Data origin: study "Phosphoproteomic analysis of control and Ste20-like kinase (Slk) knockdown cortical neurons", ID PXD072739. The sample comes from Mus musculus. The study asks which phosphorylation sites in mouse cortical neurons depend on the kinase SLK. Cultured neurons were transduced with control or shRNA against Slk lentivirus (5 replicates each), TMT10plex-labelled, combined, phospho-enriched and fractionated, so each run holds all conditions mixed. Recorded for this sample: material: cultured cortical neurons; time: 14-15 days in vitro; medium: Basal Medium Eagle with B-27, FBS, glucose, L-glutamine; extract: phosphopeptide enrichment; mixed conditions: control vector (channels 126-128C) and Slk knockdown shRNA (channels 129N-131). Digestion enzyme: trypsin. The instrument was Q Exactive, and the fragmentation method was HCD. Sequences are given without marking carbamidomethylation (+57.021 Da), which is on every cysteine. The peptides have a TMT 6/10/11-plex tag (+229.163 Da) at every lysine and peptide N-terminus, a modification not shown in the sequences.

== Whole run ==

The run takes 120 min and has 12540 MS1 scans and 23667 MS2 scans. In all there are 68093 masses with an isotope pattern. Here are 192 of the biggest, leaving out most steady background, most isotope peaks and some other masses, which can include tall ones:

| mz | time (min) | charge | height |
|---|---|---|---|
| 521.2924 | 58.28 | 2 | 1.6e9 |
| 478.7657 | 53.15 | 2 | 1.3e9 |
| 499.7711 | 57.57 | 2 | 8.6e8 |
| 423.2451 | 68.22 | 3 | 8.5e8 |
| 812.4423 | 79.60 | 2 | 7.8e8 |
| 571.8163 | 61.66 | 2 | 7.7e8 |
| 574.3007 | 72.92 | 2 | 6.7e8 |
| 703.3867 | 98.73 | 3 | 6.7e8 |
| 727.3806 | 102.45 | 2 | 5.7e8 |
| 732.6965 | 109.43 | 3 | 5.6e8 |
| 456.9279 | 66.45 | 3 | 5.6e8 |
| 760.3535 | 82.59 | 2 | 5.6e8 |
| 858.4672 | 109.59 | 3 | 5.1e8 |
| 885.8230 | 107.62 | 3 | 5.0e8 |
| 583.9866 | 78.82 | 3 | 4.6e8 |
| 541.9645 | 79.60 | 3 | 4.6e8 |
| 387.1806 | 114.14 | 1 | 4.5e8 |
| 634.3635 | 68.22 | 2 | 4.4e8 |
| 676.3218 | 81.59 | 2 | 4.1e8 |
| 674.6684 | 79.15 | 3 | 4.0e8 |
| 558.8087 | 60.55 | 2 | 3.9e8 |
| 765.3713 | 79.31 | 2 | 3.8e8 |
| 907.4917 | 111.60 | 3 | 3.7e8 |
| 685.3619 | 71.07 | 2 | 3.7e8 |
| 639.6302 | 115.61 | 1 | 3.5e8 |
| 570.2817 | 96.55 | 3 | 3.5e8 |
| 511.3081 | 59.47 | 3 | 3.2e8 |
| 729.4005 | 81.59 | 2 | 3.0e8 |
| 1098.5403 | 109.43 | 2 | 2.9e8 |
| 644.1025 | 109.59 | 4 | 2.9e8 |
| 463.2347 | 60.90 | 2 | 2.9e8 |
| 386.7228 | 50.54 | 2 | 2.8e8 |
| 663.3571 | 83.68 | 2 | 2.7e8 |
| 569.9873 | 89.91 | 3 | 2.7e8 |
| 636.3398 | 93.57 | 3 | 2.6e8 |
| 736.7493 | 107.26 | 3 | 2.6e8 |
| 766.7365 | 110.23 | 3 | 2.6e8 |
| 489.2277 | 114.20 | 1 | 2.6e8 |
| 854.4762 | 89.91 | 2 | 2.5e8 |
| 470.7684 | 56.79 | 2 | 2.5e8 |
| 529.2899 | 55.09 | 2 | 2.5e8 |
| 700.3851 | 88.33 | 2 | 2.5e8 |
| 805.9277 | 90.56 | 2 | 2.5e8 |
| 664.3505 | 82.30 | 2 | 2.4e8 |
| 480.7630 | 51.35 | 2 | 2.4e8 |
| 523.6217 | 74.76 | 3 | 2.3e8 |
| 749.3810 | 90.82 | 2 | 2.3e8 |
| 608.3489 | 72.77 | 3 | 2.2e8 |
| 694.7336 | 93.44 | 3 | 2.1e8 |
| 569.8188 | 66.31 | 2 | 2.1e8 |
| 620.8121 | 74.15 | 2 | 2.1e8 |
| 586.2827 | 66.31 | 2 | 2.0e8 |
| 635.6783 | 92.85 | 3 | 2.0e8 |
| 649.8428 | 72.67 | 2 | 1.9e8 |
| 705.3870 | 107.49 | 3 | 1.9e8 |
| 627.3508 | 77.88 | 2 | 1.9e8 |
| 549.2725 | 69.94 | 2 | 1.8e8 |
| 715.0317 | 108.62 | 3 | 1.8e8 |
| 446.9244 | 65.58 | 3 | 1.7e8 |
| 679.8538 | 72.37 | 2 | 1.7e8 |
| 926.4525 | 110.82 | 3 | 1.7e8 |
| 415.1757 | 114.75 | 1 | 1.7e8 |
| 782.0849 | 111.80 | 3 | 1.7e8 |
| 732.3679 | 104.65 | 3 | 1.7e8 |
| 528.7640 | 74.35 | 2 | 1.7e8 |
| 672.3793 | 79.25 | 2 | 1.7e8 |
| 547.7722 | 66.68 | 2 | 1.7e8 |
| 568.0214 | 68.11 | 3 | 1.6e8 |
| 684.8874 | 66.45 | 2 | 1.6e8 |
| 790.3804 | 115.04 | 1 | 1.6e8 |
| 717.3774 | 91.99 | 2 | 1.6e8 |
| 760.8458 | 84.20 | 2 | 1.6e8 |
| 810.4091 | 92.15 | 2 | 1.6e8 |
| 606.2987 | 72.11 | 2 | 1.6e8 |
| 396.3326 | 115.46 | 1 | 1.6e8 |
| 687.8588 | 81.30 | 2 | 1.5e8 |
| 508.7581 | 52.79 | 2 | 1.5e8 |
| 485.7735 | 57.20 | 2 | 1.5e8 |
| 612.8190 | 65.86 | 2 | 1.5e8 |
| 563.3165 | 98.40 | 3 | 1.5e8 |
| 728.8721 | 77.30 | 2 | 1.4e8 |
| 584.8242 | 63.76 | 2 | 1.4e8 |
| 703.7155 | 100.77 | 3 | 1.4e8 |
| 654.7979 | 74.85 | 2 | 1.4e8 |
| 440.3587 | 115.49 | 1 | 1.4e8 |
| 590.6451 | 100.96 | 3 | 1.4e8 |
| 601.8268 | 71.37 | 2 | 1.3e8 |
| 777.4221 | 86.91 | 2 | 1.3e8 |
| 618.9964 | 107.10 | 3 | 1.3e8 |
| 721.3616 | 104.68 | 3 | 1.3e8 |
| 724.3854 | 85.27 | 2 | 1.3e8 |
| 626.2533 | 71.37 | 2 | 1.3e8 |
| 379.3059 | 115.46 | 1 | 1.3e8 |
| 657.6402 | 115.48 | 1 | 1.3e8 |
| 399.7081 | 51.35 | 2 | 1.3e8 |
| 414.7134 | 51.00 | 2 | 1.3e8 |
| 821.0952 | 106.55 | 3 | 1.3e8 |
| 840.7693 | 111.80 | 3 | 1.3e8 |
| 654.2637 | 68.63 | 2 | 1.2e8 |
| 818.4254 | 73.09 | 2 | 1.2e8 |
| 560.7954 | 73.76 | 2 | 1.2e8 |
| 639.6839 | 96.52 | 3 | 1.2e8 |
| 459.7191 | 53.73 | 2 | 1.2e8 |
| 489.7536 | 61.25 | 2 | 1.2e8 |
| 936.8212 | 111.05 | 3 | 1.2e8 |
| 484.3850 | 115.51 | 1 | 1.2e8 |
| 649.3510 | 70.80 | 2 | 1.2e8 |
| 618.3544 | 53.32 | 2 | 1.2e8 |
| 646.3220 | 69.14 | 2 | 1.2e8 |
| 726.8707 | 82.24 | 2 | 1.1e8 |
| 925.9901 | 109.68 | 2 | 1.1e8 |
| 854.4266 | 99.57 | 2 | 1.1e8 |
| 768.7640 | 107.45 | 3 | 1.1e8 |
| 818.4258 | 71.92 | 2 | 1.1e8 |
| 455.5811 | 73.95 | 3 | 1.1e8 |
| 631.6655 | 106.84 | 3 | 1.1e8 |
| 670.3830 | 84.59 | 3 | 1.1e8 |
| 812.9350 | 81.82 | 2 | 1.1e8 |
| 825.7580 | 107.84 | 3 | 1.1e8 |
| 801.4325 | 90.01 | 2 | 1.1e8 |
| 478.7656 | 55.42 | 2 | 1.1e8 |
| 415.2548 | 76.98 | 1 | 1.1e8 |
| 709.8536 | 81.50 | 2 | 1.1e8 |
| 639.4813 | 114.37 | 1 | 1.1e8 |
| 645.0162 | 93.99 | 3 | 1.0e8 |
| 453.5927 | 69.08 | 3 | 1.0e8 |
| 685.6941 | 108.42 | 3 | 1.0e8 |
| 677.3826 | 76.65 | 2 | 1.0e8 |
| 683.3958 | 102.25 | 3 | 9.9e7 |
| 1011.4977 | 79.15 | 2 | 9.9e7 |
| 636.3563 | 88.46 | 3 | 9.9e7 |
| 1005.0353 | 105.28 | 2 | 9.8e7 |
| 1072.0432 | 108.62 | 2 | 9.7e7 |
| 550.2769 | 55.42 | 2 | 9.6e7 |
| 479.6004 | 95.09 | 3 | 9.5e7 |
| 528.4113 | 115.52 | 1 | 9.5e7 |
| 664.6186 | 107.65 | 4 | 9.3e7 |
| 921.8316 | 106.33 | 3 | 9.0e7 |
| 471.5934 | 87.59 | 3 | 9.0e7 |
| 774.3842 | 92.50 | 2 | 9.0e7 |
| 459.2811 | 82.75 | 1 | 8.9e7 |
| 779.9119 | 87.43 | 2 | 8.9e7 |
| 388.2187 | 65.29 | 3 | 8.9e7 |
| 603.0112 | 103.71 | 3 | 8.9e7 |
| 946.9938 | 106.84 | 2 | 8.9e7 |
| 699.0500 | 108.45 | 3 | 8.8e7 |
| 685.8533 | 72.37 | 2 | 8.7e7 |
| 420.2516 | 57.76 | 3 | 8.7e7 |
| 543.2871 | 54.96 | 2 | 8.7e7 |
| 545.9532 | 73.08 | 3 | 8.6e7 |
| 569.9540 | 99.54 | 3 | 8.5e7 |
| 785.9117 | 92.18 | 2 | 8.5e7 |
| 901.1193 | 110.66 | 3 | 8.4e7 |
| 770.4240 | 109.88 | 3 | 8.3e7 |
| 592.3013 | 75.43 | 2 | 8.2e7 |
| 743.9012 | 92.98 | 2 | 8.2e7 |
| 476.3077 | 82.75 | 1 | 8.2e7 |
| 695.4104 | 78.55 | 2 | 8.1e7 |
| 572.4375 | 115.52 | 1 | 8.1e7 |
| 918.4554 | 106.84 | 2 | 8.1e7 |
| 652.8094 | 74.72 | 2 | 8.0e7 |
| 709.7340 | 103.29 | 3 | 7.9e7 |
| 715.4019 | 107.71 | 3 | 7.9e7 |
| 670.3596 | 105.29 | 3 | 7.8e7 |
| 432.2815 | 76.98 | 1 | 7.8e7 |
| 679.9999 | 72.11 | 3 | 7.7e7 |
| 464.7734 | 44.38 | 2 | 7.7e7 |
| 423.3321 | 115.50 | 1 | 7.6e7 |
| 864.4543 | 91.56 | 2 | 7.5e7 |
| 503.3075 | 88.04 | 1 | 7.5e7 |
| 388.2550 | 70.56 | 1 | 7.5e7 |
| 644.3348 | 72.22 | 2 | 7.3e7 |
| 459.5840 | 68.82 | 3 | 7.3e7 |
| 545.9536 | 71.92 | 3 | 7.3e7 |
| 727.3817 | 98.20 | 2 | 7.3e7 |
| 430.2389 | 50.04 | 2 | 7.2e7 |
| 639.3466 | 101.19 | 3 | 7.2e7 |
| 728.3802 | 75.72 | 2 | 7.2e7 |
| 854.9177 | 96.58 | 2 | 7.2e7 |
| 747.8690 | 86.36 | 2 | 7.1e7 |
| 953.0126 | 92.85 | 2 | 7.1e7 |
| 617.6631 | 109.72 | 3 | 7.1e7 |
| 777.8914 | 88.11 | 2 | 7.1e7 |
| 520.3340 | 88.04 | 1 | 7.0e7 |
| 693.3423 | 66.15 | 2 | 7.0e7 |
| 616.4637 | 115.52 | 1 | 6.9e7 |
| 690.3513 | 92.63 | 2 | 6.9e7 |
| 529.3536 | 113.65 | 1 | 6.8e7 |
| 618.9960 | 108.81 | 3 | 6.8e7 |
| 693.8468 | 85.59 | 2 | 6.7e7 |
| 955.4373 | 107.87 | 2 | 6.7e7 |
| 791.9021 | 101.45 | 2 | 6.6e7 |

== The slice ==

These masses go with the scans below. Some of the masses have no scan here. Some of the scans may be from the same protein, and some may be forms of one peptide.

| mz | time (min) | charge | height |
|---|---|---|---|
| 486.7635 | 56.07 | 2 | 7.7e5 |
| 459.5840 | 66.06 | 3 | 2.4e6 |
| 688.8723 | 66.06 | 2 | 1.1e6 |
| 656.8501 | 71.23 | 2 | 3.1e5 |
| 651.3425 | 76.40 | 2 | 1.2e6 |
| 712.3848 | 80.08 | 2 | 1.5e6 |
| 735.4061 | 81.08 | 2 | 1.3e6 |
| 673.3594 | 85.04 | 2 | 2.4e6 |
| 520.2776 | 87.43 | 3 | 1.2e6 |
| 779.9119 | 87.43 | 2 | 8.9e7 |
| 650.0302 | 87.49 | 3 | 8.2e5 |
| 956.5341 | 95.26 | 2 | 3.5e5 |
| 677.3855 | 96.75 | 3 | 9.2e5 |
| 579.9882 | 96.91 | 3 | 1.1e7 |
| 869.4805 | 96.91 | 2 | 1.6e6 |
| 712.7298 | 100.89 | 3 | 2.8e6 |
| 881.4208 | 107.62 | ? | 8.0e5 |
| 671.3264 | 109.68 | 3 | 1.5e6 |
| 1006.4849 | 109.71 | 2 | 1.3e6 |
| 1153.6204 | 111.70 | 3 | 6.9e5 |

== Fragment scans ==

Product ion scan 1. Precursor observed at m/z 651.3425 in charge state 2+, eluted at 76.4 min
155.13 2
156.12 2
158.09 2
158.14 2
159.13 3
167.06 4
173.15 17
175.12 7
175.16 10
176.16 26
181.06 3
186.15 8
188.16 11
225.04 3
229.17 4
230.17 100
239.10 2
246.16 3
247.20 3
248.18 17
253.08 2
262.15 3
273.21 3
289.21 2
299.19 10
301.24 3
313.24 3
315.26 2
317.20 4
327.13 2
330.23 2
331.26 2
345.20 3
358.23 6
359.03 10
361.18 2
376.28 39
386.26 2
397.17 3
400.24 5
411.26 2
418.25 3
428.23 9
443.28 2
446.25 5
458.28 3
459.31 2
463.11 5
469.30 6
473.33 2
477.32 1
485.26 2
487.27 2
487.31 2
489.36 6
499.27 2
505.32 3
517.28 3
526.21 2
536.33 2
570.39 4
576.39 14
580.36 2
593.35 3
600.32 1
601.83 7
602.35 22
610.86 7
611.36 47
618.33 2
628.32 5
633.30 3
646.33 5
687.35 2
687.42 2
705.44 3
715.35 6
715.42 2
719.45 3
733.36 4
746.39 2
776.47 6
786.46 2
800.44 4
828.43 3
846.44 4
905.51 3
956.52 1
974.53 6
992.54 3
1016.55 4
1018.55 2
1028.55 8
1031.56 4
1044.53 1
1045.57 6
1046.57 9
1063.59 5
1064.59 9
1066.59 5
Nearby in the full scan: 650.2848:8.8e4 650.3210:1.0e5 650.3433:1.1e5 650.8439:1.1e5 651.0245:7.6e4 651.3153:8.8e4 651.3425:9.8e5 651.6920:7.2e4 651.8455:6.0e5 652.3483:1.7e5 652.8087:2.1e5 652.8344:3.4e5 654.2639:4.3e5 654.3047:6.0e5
Best hit: S[Phospho]EAESLK - 99%
From: Guanine nucleotide-binding protein subunit beta-5 (Gnb5, P62881)
Interpreted peaks: 230.17: whole tag, 376.28: y(1), 397.17: b(1), 428.23: b(2)-H3PO4, 489.36: y(2), 499.27: b(3)-H3PO4, 526.21: b(2), 576.39: y(3), 602.35: precursor-H3PO4++, 628.32: b(4)-H3PO4, 687.42: y(4)-H2O, 705.44: y(4), 715.35: b(5)-H3PO4, 776.47: y(5), 828.43: b(6)-H3PO4, 905.51: y(6)

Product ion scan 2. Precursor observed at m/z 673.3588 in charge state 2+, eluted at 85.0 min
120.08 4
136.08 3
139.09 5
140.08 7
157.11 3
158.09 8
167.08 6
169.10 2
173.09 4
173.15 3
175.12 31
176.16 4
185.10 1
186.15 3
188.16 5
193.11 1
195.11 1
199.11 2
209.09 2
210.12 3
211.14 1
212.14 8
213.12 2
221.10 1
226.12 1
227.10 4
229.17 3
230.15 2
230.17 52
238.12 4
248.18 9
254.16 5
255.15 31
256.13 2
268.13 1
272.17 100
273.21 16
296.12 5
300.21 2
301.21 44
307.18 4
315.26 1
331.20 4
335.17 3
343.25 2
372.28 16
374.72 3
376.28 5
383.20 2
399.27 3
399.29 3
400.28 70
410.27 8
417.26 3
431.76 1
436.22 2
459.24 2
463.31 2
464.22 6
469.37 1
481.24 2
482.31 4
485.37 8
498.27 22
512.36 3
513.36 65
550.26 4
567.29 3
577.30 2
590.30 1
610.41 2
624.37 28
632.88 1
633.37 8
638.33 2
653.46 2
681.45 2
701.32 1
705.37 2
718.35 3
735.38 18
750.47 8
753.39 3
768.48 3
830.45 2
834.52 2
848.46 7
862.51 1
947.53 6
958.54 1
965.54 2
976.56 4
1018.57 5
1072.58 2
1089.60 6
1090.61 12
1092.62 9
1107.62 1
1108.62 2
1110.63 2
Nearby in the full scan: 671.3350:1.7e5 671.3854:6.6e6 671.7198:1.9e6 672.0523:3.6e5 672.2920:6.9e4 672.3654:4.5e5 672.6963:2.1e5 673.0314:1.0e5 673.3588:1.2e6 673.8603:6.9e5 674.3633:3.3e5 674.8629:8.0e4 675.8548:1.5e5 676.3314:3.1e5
Best hit: AVLPAS[Phospho]PEPR - 99%
From: Chromosome alignment-maintaining phosphoprotein 1 (Champ1, Q8K327)
Interpreted peaks: 157.11: y(1)-H2O, 158.09: y(1)-NH3, 169.10: PA internal, 175.12: y(1), 199.11: PE-CO internal, 209.09: PE-H2O internal, 211.14: LP internal, 227.10: PE internal, 230.17: whole tag, 254.16: y(2)-H2O, 255.15: y(2)-NH3, 272.17: y(2), 273.21: a(1), 301.21: b(1), 372.28: a(2), 383.20: y(3)-H2O, 400.28: b(2), 481.24: y(4)-NH3, 485.37: a(3), 498.27: y(4), 513.36: b(3), 567.29: y(5)-H3PO4, 610.41: b(4), 624.37: precursor-H3PO4++, 638.33: y(6)-H3PO4, 653.46: a(5), 681.45: b(5), 735.38: y(7)-H3PO4, 750.47: b(6)-H3PO4, 947.53: y(9)-H3PO4, 976.56: b(8)-H3PO4

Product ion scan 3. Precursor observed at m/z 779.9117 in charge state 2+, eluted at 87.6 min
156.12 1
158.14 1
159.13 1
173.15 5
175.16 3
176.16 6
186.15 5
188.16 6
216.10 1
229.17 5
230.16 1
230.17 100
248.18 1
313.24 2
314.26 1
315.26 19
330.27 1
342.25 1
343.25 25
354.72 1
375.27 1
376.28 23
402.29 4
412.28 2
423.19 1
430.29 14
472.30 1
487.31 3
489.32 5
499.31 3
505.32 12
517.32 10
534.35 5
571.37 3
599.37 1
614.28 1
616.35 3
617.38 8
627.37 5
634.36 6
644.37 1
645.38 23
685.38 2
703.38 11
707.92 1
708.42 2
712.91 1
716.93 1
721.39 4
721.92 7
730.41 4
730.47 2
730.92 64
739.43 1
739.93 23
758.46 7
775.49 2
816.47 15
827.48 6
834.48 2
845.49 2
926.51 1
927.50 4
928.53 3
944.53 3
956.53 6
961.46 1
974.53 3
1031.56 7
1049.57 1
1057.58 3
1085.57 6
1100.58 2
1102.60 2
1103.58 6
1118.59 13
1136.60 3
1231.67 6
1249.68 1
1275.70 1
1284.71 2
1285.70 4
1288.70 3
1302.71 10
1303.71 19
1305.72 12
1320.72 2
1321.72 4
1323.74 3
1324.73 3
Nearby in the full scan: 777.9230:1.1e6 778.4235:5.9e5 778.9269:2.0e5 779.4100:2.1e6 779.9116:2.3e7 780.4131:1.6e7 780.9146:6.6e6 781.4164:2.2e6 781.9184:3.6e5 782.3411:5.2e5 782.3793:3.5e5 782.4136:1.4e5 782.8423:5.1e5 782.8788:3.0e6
Best hit: LSSQLS[Phospho]EEK - 99%
From: Protein LYRIC (Mtdh, Q80WJ7)
Interpreted peaks: 216.10: SQ internal, 230.17: whole tag, 315.26: a(1), 343.25: b(1), 376.28: y(1), 402.29: a(2), 412.28: b(2)-H2O, 430.29: b(2), 487.31: y(2)-H2O, 489.32: a(3), 499.31: b(3)-H2O, 505.32: y(2), 517.32: b(3), 616.35: y(3)-H2O, 617.38: a(4), 627.37: b(4)-H2O, 634.36: y(3), 645.38: b(4), 703.38: y(4)-H3PO4, 730.47: a(5), 730.92: precursor-H3PO4++, 758.46: b(5), 816.47: y(5)-H3PO4, 827.48: b(6)-H3PO4, 944.53: y(6)-H3PO4, 956.53: b(7)-H3PO4, 1031.56: y(7)-H3PO4, 1085.57: b(8)-H3PO4, 1118.59: y(8)-H3PO4

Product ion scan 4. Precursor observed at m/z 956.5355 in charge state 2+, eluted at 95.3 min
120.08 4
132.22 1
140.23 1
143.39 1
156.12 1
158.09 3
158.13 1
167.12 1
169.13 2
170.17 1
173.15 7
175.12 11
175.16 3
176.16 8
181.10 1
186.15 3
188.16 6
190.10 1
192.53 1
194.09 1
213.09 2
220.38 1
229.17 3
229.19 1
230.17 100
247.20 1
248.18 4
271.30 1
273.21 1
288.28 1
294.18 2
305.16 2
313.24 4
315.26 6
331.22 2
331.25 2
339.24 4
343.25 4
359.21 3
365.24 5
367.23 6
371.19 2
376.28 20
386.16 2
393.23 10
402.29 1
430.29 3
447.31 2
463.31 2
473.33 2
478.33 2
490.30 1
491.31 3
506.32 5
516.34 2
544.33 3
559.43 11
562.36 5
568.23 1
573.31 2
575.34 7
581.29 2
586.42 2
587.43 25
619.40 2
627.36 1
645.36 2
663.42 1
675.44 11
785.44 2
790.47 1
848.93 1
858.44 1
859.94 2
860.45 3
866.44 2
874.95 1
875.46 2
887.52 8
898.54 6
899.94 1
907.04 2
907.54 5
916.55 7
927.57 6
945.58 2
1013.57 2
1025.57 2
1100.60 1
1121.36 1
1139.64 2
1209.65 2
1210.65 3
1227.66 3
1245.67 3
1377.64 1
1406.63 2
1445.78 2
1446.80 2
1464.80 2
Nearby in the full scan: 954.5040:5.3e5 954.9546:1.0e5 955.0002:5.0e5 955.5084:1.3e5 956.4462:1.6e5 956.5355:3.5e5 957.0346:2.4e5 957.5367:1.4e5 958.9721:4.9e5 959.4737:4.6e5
Best hit: KPSSS[Phospho]PDLWK - 60%; alternatively KPS[Phospho]SSPDLWK - 20%; alternatively KPSS[Phospho]SPDLWK - 20%
The doubt is over which residue is modified.
From: Chromosome alignment-maintaining phosphoprotein 1 (Champ1, Q8K327)
Interpreted peaks for the first candidate: 230.17: whole tag, 376.28: y(1), 559.43: a(1), 562.36: y(2), 587.43: b(1), 675.44: y(3), 790.47: y(4), 887.52: y(5), 907.54: precursor-H3PO4++, 927.57: b(5)-H3PO4, 1139.64: b(7)-H3PO4, 1227.66: y(9)-H3PO4

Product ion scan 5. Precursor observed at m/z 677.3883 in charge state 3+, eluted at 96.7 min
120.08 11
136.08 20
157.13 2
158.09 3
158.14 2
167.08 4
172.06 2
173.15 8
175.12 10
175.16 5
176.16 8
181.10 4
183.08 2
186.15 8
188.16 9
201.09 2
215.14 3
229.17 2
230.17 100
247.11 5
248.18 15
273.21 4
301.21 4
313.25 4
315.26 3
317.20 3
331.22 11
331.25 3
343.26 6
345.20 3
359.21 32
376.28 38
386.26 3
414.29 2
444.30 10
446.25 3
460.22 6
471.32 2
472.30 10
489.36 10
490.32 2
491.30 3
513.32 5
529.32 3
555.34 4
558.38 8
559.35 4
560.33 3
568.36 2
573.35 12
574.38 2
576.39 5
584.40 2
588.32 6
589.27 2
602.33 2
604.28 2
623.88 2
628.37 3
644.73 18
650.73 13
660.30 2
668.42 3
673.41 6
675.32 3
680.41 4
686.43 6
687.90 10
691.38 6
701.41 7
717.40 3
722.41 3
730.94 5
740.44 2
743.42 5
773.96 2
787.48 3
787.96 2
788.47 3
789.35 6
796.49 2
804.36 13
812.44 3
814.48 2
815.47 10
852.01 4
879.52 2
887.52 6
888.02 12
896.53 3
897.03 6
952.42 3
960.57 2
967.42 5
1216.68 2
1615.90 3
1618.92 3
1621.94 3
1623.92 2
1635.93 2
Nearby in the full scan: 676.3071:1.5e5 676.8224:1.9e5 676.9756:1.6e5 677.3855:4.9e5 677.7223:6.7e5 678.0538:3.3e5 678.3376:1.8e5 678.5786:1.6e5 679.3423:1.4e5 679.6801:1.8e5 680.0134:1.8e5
Best hit: EITLESKDS[Phospho]IK - 75%; alternatively EITLES[Phospho]KDSIK - 20%
The doubt is over which residue is modified.
From: Ubiquitin-like-conjugating enzyme ATG3 (Atg3, Q9CPX6)
Interpreted peaks for the first candidate: 230.17: whole tag, 331.22: a(1), 359.21: b(1), 376.28: y(1), 444.30: a(2), 472.30: b(2), 489.36: y(2), 555.34: b(3)-H2O, 558.38: y(3)-H3PO4, 559.35: y(6)-H3PO4++, 560.33: SKD internal, 573.35: b(3), 623.88: y(7)-H3PO4++, 644.73: precursor-H3PO4+++, 668.42: b(4)-H2O, 673.41: y(4)-H3PO4, 680.41: y(8)-H3PO4++, 686.43: b(4), 687.90: b(8)++, 722.41: b(9)-H3PO4++, 730.94: y(9)-H3PO4++, 787.48: y(10)-H3PO4++, 815.47: b(5)

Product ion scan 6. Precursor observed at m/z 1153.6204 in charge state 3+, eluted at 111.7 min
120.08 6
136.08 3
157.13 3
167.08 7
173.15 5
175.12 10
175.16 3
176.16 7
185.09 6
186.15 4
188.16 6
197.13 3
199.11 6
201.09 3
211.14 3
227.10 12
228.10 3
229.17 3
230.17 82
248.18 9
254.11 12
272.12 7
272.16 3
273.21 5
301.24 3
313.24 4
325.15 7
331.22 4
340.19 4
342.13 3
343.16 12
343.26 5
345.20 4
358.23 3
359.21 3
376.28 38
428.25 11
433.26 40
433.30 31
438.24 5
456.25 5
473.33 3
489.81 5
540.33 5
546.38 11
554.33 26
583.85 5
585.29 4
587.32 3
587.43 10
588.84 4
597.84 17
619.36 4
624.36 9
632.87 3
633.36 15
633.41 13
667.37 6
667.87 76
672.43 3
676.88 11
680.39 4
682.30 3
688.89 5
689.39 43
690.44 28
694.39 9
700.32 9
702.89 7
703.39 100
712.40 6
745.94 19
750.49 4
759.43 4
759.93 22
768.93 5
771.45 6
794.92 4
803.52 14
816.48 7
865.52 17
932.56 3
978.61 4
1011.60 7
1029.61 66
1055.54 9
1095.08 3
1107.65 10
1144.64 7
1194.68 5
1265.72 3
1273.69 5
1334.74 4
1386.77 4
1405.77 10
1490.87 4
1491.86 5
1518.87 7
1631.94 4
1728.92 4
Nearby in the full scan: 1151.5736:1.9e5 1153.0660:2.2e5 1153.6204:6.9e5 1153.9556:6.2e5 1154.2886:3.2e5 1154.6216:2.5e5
Best hit: KYDLESAS[Phospho]AILPSSALEDPELGSLGK at M+1 - 99%
From: Rab11 family-interacting protein 5 (Rab11fip5, Q6ZQ33)
Interpreted peaks: 136.08: immonium Y, 167.08: PS-H2O internal, 185.09: PS internal, 199.11: PE-CO internal, 211.14: LP internal, 227.10: PE internal, 230.17: whole tag, 254.11: PSS-H2O internal, 272.12: PSS internal, 272.16: SAL internal, 340.19: PEL internal, 342.13: EDP internal, 343.16: PSSA internal, 376.28: y(1), 433.26: b(3)++, 433.30: y(2), 456.25: PSSAL internal, 489.81: b(4)++, 546.38: y(3), 554.33: b(5)++, 585.29: PSSALE internal, 587.43: b(1), 588.84: b(6)-H2O++, 597.84: b(6)++, 624.36: b(7)-H2O++, 633.36: b(7)++, 633.41: y(4), 667.87: b(8)-H3PO4++, 672.43: y(5)-H2O, 690.44: y(5), 703.39: b(9)-H3PO4++, 750.49: b(2), 759.93: b(10)-H3PO4++, 803.52: y(6), 816.48: b(11)-H3PO4++, 865.52: b(3), 932.56: y(7), 978.61: b(4), 1011.60: y(8)-H2O, 1029.61: y(8), 1107.65: b(5), 1144.64: y(9), 1194.68: b(6), 1265.72: b(7), 1273.69: y(10), 1334.74: b(8)-H3PO4, 1386.77: y(11), 1405.77: b(9)-H3PO4, 1518.87: b(10)-H3PO4, 1631.94: b(11)-H3PO4, 1728.92: y(15)

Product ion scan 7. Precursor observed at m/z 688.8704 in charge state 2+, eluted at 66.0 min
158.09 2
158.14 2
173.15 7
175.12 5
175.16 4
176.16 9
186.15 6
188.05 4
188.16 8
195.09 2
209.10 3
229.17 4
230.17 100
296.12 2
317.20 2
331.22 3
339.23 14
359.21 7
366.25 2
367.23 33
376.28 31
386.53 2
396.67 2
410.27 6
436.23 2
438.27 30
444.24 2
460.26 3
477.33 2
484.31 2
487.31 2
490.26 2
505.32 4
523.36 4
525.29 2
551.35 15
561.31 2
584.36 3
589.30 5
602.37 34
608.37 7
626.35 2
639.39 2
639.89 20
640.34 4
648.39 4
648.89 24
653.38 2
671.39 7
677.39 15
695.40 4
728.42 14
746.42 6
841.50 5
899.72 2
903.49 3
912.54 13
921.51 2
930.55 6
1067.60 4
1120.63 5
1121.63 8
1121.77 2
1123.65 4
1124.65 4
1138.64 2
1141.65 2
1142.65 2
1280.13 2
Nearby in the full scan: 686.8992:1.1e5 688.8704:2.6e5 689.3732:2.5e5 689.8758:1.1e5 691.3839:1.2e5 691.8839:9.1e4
Best hit: HALGS[Phospho]PEK - 99%
From: TBC1 domain family member 10A (Tbc1d10a, P58802)
Interpreted peaks: 230.17: whole tag, 339.23: a(1), 367.23: b(1), 376.28: y(1), 410.27: a(2), 438.27: b(2), 487.31: y(2)-H2O, 505.32: y(2), 523.36: a(3), 551.35: b(3), 584.36: y(3)-H2O, 602.37: y(3), 608.37: b(4), 639.89: precursor-H3PO4++, 671.39: y(4)-H3PO4, 677.39: b(5)-H3PO4, 728.42: y(5)-H3PO4, 841.50: y(6)-H3PO4, 903.49: b(7)-H3PO4, 912.54: y(7)-H3PO4

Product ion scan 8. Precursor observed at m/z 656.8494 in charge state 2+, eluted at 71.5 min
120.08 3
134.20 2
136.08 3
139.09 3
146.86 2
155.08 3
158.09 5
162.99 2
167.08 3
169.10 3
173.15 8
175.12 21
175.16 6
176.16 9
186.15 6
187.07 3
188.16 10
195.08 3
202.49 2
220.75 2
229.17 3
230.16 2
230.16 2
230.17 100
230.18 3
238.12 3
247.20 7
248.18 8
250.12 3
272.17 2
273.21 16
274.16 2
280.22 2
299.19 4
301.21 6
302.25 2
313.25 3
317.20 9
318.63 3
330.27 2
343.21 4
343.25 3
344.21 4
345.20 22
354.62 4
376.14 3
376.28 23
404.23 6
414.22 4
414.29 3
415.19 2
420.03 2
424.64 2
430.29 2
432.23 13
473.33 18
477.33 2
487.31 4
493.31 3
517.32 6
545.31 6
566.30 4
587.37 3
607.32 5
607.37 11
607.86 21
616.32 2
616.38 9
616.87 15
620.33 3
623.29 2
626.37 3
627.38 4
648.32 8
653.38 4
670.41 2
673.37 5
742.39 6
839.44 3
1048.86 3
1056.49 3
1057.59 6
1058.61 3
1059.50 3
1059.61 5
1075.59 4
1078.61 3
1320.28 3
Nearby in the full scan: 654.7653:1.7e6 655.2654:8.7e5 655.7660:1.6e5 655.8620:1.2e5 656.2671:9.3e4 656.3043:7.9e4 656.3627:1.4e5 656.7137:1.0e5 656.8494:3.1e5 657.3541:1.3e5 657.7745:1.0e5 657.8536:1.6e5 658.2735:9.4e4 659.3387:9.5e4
Best hit: DSIQS[Phospho]PK - 99%
From: Rab11 family-interacting protein 5 (Rab11fip5, Q6ZQ33)
Interpreted peaks: 230.17: whole tag, 317.20: a(1), 345.20: b(1), 376.28: y(1), 404.23: a(2), 414.22: b(2)-H2O, 432.23: b(2), 473.33: y(2), 517.32: a(3), 545.31: b(3), 607.86: precursor-H3PO4++, 670.41: y(4)-H3PO4, 673.37: b(4), 742.39: b(5)-H3PO4, 839.44: b(6)-H3PO4

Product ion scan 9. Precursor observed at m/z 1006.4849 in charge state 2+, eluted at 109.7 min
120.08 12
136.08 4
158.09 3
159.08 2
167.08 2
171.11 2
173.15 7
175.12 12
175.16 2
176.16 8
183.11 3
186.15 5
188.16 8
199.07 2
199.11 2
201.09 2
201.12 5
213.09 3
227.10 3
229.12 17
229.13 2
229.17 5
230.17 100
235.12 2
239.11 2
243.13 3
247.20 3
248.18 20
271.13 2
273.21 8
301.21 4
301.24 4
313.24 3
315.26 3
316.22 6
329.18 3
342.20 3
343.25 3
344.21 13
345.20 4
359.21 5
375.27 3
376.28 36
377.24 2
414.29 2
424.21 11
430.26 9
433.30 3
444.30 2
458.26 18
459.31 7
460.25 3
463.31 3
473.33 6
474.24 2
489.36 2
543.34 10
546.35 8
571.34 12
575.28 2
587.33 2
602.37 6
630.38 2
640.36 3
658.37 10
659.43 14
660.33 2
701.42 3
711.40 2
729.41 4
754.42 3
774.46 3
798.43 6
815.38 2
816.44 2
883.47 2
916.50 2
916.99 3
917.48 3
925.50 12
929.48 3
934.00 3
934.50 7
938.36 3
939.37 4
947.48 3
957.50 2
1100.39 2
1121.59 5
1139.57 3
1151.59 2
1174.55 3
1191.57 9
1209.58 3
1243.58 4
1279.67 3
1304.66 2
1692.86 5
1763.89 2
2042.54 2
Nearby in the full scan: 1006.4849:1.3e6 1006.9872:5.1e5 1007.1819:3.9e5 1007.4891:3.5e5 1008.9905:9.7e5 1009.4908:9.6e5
Best hit: NNLSASMFDLS[Phospho]M[Oxidation]K - 95%
From: Rab11 family-interacting protein 5 (Rab11fip5, Q6ZQ33)
Interpreted peaks: 120.08: immonium F, 230.17: whole tag, 316.22: a(1), 344.21: b(1), 376.28: y(1), 430.26: a(2), 458.26: b(2), 459.31: y(2)-CH4SO, 543.34: a(3), 571.34: b(3), 630.38: a(4), 640.36: b(4)-H2O, 658.37: b(4), 701.42: a(5), 711.40: b(5)-H2O, 729.41: b(5), 798.43: b(6)-H2O, 816.44: b(6), 929.48: b(7)-H2O, 947.48: b(7), 957.50: precursor-H3PO4++, 1191.57: b(9)-H2O, 1209.58: b(9), 1304.66: b(10)-H2O

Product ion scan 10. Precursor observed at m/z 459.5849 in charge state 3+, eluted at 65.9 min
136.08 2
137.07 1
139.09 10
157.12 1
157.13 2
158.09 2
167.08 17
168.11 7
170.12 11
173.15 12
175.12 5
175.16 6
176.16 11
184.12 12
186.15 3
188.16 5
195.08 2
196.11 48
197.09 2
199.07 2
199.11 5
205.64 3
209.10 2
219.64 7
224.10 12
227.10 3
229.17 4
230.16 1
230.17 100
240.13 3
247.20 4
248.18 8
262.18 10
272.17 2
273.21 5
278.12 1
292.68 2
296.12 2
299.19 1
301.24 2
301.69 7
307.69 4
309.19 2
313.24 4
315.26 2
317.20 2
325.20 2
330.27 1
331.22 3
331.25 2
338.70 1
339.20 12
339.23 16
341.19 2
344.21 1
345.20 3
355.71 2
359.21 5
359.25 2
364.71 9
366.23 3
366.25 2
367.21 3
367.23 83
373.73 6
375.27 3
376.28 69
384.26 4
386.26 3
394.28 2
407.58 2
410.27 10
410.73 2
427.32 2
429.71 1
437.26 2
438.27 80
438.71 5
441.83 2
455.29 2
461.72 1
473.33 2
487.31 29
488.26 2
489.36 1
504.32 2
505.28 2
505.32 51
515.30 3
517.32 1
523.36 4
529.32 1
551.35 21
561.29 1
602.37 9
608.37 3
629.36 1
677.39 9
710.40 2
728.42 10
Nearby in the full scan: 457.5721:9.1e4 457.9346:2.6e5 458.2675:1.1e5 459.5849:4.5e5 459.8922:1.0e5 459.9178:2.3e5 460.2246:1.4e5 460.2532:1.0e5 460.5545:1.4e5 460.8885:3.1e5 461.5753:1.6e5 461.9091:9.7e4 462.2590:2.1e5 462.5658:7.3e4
Same neutral mass as scan 7, at another charge and at about the same time. Shared peaks include that scan's b(1), b(2), b(3), b(4), y(1), y(2) and y(3).
Best hit: HALGS[Phospho]PEK - 99%
From: TBC1 domain family member 10A (Tbc1d10a, P58802)
Interpreted peaks: 184.12: b(1)++, 199.11: PE-CO internal, 219.64: b(2)++, 227.10: PE internal, 230.17: whole tag, 292.68: y(3)-H2O++, 301.69: y(3)++, 339.20: b(5)-H3PO4++, 339.23: a(1), 359.25: y(1)-NH3, 364.71: y(5)-H3PO4++, 367.23: b(1), 376.28: y(1), 410.27: a(2), 438.27: b(2), 487.31: y(2)-H2O, 505.32: y(2), 523.36: a(3), 551.35: b(3), 602.37: y(3), 608.37: b(4), 677.39: b(5)-H3PO4, 728.42: y(5)-H3PO4

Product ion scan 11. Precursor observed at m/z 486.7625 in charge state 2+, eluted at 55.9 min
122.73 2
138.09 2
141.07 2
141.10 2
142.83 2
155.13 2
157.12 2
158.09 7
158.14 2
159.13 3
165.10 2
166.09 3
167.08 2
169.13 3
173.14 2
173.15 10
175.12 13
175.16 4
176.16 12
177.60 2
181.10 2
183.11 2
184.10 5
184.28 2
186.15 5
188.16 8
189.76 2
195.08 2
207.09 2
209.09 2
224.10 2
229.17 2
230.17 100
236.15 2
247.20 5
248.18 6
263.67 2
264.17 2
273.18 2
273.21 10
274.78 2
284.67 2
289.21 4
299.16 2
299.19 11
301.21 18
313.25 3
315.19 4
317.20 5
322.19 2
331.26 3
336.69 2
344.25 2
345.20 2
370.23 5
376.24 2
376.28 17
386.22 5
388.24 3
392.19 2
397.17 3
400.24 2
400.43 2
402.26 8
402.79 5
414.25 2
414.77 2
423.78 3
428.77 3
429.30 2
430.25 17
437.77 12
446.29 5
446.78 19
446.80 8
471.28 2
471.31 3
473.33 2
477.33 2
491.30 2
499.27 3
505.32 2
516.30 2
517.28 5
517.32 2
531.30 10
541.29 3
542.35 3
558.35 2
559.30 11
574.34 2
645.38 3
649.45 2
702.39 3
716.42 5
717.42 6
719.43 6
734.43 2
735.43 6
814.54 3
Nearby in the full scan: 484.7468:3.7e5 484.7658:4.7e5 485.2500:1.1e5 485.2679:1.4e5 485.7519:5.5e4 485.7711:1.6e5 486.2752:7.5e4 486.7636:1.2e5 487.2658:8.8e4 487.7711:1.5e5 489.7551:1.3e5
Best hit: not identified

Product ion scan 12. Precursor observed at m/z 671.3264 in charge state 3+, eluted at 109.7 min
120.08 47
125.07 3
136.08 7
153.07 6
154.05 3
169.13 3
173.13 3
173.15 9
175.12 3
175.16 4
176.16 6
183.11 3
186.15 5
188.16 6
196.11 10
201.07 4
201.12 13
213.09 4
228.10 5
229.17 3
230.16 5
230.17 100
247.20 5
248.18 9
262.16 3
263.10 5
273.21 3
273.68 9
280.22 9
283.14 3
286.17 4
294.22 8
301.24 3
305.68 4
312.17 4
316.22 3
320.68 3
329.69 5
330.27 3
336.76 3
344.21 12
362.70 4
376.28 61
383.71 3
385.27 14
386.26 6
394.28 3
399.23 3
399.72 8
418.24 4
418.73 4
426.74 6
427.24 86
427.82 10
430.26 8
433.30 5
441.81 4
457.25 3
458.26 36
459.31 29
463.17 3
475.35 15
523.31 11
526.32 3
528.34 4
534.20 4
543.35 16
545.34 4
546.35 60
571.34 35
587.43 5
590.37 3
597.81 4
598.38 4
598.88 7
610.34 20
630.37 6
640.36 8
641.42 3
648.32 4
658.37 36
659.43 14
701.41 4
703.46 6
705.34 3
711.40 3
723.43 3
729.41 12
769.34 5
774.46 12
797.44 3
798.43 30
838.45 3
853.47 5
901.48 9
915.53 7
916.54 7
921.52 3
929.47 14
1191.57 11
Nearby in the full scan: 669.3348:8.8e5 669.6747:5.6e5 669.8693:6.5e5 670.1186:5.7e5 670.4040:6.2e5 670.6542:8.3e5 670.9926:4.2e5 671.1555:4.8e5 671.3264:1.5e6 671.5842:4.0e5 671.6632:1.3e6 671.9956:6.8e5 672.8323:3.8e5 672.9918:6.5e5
The same neutral mass as scan 9, at another charge and at about the same time. A modification may sit on another residue here, which would move the fragments between the two sites. Recurring here: that scan's b(1), b(2), b(3), b(4), b(5) and y(1).
Best hit: NNLSAS[Phospho]MFDLSM[Oxidation]K - 99%
From: Rab11 family-interacting protein 5 (Rab11fip5, Q6ZQ33)
Interpreted peaks: 120.08: immonium F, 230.16: y(2)-CH4SO++, 230.17: whole tag, 262.16: y(2)++, 273.68: y(3)-CH4SO++, 305.68: y(3)++, 316.22: a(1), 344.21: b(1), 376.28: y(1), 430.26: a(2), 458.26: b(2), 459.31: y(2)-CH4SO, 523.31: y(2), 543.35: a(3), 546.35: y(3)-CH4SO, 571.34: b(3), 610.34: y(3), 630.37: a(4), 640.36: b(4)-H2O, 658.37: b(4), 659.43: y(4)-CH4SO, 701.41: a(5), 711.40: b(5)-H2O, 723.43: y(4), 729.41: b(5), 774.46: y(5)-CH4SO, 798.43: b(6)-H3PO4, 838.45: y(5), 921.52: y(6)-CH4SO, 929.47: b(7)-H3PO4, 1191.57: b(9)-H3PO4

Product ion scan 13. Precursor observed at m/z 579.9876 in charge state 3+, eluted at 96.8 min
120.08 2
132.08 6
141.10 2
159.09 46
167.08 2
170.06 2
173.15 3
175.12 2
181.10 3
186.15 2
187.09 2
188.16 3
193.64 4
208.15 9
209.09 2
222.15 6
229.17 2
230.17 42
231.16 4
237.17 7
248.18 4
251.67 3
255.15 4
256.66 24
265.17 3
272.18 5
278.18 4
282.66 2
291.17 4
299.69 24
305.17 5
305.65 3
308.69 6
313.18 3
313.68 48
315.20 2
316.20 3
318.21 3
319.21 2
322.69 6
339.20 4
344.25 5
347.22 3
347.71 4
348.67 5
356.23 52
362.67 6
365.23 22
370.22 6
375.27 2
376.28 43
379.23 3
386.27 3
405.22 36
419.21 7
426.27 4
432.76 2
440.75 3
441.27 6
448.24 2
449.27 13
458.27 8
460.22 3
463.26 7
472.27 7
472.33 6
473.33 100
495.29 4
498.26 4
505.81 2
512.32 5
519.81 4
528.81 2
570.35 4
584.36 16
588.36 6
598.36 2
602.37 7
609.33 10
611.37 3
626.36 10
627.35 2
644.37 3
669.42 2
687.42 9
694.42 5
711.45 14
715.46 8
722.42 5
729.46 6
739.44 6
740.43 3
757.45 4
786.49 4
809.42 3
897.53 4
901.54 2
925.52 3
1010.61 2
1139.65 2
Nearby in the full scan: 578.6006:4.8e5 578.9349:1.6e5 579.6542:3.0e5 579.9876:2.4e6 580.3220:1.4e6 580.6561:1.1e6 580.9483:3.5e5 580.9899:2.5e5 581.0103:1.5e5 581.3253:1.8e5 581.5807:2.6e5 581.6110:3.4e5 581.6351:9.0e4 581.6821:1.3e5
Best hit: RGS[Phospho]NIWLEPK - 99%
From: Rab11 family-interacting protein 5 (Rab11fip5, Q6ZQ33)
Interpreted peaks: 159.09: immonium W, 193.64: b(1)++, 222.15: b(2)++, 230.17: whole tag, 237.17: y(2)++, 256.66: b(3)-H3PO4++, 305.65: b(3)++, 313.68: b(4)-H3PO4++, 362.67: b(4)++, 370.22: b(5)-H3PO4++, 376.28: y(1), 386.27: b(1), 419.21: b(5)++, 426.27: b(2)-NH3, 463.26: b(6)-H3PO4++, 473.33: y(2), 512.32: b(3)-H3PO4, 519.81: b(7)-H3PO4++, 584.36: y(3)-H2O, 602.37: y(3), 626.36: b(4)-H3PO4, 715.46: y(4), 739.44: b(5)-H3PO4, 901.54: y(5), 925.52: b(6)-H3PO4

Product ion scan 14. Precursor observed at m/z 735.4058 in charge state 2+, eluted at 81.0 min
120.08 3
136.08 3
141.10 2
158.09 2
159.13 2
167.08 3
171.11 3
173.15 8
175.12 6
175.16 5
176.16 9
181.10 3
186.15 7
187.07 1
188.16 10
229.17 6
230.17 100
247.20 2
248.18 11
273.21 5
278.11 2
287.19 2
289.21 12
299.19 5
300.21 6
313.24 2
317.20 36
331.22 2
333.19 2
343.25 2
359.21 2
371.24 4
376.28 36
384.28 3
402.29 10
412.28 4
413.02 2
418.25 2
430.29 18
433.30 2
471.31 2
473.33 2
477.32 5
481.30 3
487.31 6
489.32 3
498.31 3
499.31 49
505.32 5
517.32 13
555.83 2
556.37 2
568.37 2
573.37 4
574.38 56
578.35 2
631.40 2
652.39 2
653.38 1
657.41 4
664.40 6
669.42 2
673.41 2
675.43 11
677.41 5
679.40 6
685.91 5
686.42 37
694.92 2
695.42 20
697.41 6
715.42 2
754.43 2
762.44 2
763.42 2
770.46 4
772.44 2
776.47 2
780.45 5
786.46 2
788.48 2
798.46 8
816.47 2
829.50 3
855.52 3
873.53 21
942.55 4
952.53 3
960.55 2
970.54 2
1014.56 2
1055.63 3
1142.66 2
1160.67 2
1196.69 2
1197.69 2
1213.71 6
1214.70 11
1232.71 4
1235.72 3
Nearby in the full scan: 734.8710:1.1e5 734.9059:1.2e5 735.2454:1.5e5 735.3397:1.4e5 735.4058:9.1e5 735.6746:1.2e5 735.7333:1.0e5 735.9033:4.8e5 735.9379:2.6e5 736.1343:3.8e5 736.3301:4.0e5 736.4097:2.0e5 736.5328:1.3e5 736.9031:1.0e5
Best hit: SLS[Phospho]PTTPTK - 98%
From: Structure-specific endonuclease subunit SLX4 (Slx4, Q6P1D7)
Interpreted peaks: 230.17: whole tag, 289.21: a(1), 317.20: b(1), 376.28: y(1), 402.29: a(2), 412.28: b(2)-H2O, 430.29: b(2), 477.32: y(2), 499.31: b(3)-H3PO4, 556.37: y(3)-H2O, 574.38: y(3), 657.41: y(4)-H2O, 675.43: y(4), 686.42: precursor-H3PO4++, 697.41: b(5)-H3PO4, 776.47: y(5), 798.46: b(6)-H3PO4, 855.52: y(6)-H2O, 873.53: y(6), 942.55: y(7)-H3PO4, 1055.63: y(8)-H3PO4

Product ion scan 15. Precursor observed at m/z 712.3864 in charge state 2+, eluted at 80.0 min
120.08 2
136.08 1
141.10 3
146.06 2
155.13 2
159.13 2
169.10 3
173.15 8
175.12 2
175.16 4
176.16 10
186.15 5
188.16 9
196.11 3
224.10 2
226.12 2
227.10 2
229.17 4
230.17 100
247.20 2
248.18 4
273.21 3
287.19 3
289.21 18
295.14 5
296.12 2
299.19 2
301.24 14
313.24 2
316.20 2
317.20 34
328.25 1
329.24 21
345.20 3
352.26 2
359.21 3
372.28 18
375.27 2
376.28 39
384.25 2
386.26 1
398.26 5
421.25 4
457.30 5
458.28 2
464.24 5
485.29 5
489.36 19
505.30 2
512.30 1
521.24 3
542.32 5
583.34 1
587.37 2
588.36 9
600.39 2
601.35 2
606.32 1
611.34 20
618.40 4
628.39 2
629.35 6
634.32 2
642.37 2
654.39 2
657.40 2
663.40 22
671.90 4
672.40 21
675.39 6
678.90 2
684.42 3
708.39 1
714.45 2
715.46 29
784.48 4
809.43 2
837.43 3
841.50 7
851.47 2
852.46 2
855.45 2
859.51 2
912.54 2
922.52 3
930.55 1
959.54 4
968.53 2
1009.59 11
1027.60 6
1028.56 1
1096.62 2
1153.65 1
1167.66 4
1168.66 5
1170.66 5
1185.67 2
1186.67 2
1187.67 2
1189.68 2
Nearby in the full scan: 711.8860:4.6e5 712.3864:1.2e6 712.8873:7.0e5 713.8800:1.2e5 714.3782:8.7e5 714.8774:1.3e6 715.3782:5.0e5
Best hit: SPAGS[Phospho]PELK - 99%
From: Chromosome alignment-maintaining phosphoprotein 1 (Champ1, Q8K327)
Interpreted peaks: 226.12: PAG internal, 230.17: whole tag, 289.21: a(1), 317.20: b(1), 376.28: y(1), 386.26: a(2), 421.25: y(6)-H3PO4++, 457.30: a(3), 485.29: b(3), 489.36: y(2), 505.30: y(8)-H3PO4++, 542.32: b(4), 600.39: y(3)-H2O, 611.34: b(5)-H3PO4, 618.40: y(3), 663.40: precursor-H3PO4++, 708.39: b(6)-H3PO4, 715.46: y(4), 784.48: y(5)-H3PO4, 837.43: b(7)-H3PO4, 841.50: y(6)-H3PO4, 912.54: y(7)-H3PO4, 1009.59: y(8)-H3PO4

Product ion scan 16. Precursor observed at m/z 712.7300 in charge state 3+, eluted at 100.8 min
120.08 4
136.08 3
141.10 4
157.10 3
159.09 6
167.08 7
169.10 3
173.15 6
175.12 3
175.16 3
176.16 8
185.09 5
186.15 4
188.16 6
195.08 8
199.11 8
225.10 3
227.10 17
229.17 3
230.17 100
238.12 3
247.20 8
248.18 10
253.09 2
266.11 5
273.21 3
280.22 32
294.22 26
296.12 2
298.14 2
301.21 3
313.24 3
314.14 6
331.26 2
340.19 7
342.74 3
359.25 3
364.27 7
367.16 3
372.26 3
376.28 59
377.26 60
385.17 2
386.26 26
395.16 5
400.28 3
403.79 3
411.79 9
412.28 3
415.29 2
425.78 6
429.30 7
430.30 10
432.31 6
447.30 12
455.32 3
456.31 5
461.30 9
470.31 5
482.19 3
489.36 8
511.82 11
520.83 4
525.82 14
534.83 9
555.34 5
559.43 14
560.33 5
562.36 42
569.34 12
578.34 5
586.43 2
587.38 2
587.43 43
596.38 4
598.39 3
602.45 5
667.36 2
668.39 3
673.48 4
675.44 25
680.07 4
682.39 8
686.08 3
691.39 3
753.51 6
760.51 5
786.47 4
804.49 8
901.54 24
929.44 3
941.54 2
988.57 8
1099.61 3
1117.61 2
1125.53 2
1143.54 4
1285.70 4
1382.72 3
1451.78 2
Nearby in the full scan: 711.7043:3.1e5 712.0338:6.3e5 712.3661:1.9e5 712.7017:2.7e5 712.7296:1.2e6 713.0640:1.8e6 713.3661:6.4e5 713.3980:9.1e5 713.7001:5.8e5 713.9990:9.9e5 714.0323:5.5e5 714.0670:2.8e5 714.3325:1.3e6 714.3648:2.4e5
Best hit: KPS[Phospho]PAESPELWK - 99%
From: Chromosome alignment-maintaining phosphoprotein 1 (Champ1, Q8K327)
Interpreted peaks: 141.10: PA-CO internal, 157.10: SP-CO internal, 159.09: immonium W, 167.08: SP-H2O internal, 169.10: PA internal, 185.09: SP internal, 199.11: PE-CO internal, 227.10: PE internal, 230.17: whole tag, 294.22: b(1)++, 296.12: ESP-H2O internal, 298.14: PAE internal, 314.14: ESP internal, 340.19: PEL internal, 342.74: b(2)++, 359.25: y(1)-NH3, 376.28: y(1), 377.26: b(3)-H3PO4++, 385.17: PAES internal, 425.78: b(4)-H3PO4++, 461.30: b(5)-H3PO4++, 525.82: b(6)-H3PO4++, 559.43: a(1), 562.36: y(2), 569.34: b(7)-H3PO4++, 587.43: b(1), 675.44: y(3), 680.07: precursor-H3PO4+++, 682.39: b(9)-H3PO4++, 753.51: b(3)-H3PO4, 786.47: y(4)-H2O, 804.49: y(4), 901.54: y(5), 988.57: y(6), 1099.61: y(7)-H2O, 1117.61: y(7), 1285.70: y(9), 1451.78: y(11)-H3PO4

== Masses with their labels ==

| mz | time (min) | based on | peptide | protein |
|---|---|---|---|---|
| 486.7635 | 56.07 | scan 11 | no label | - |
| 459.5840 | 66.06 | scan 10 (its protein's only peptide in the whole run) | HALGS[Phospho]PEK | Tbc1d10a (rests on one peptide) |
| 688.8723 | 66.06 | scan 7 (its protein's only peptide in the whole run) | HALGS[Phospho]PEK | Tbc1d10a (rests on one peptide) |
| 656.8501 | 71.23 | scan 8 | DSIQS[Phospho]PK | Rab11fip5 |
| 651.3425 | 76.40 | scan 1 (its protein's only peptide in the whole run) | S[Phospho]EAESLK | Gnb5 (rests on one peptide) |
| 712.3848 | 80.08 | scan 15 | SPAGS[Phospho]PELK | Champ1 |
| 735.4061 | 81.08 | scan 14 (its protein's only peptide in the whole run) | SLS[Phospho]PTTPTK | Slx4 (rests on one peptide) |
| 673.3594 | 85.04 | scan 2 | AVLPAS[Phospho]PEPR | Champ1 |
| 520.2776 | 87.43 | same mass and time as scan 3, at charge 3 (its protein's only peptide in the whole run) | LSSQLS[Phospho]EEK | Mtdh (rests on one peptide) |
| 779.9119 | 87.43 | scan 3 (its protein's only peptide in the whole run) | LSSQLS[Phospho]EEK | Mtdh (rests on one peptide) |
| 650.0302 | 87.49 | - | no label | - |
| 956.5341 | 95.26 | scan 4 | KPSSS[Phospho]PDLWK (site uncertain) | Champ1 |
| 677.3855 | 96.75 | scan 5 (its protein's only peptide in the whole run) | EITLESKDS[Phospho]IK (site uncertain) | Atg3 (rests on one peptide) |
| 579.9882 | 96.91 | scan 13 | RGS[Phospho]NIWLEPK | Rab11fip5 |
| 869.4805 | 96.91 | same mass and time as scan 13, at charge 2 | RGS[Phospho]NIWLEPK | Rab11fip5 |
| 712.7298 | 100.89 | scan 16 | KPS[Phospho]PAESPELWK | Champ1 |
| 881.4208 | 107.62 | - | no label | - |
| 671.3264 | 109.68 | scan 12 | NNLSAS[Phospho]MFDLSM[Oxidation]K | Rab11fip5 |
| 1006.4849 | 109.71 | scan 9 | NNLSASMFDLS[Phospho]M[Oxidation]K | Rab11fip5 |
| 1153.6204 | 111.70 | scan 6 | KYDLESAS[Phospho]AILPSSALEDPELGSLGK at M+1 | Rab11fip5 |

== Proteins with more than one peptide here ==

- Scans 2, 4, 15 and 16: 4 peptides of Chromosome alignment-maintaining phosphoprotein 1 (Champ1, Q8K327). These scans cover residues 270-281, 421-439 and 527-536 of its 802 residues.
- Scans 6, 8, 9, 12 and 13: 4 peptides of Rab11 family-interacting protein 5 (Rab11fip5, Q6ZQ33). These scans cover residues 206-218, 237-262, 327-333 and 726-735 of its 1353 residues.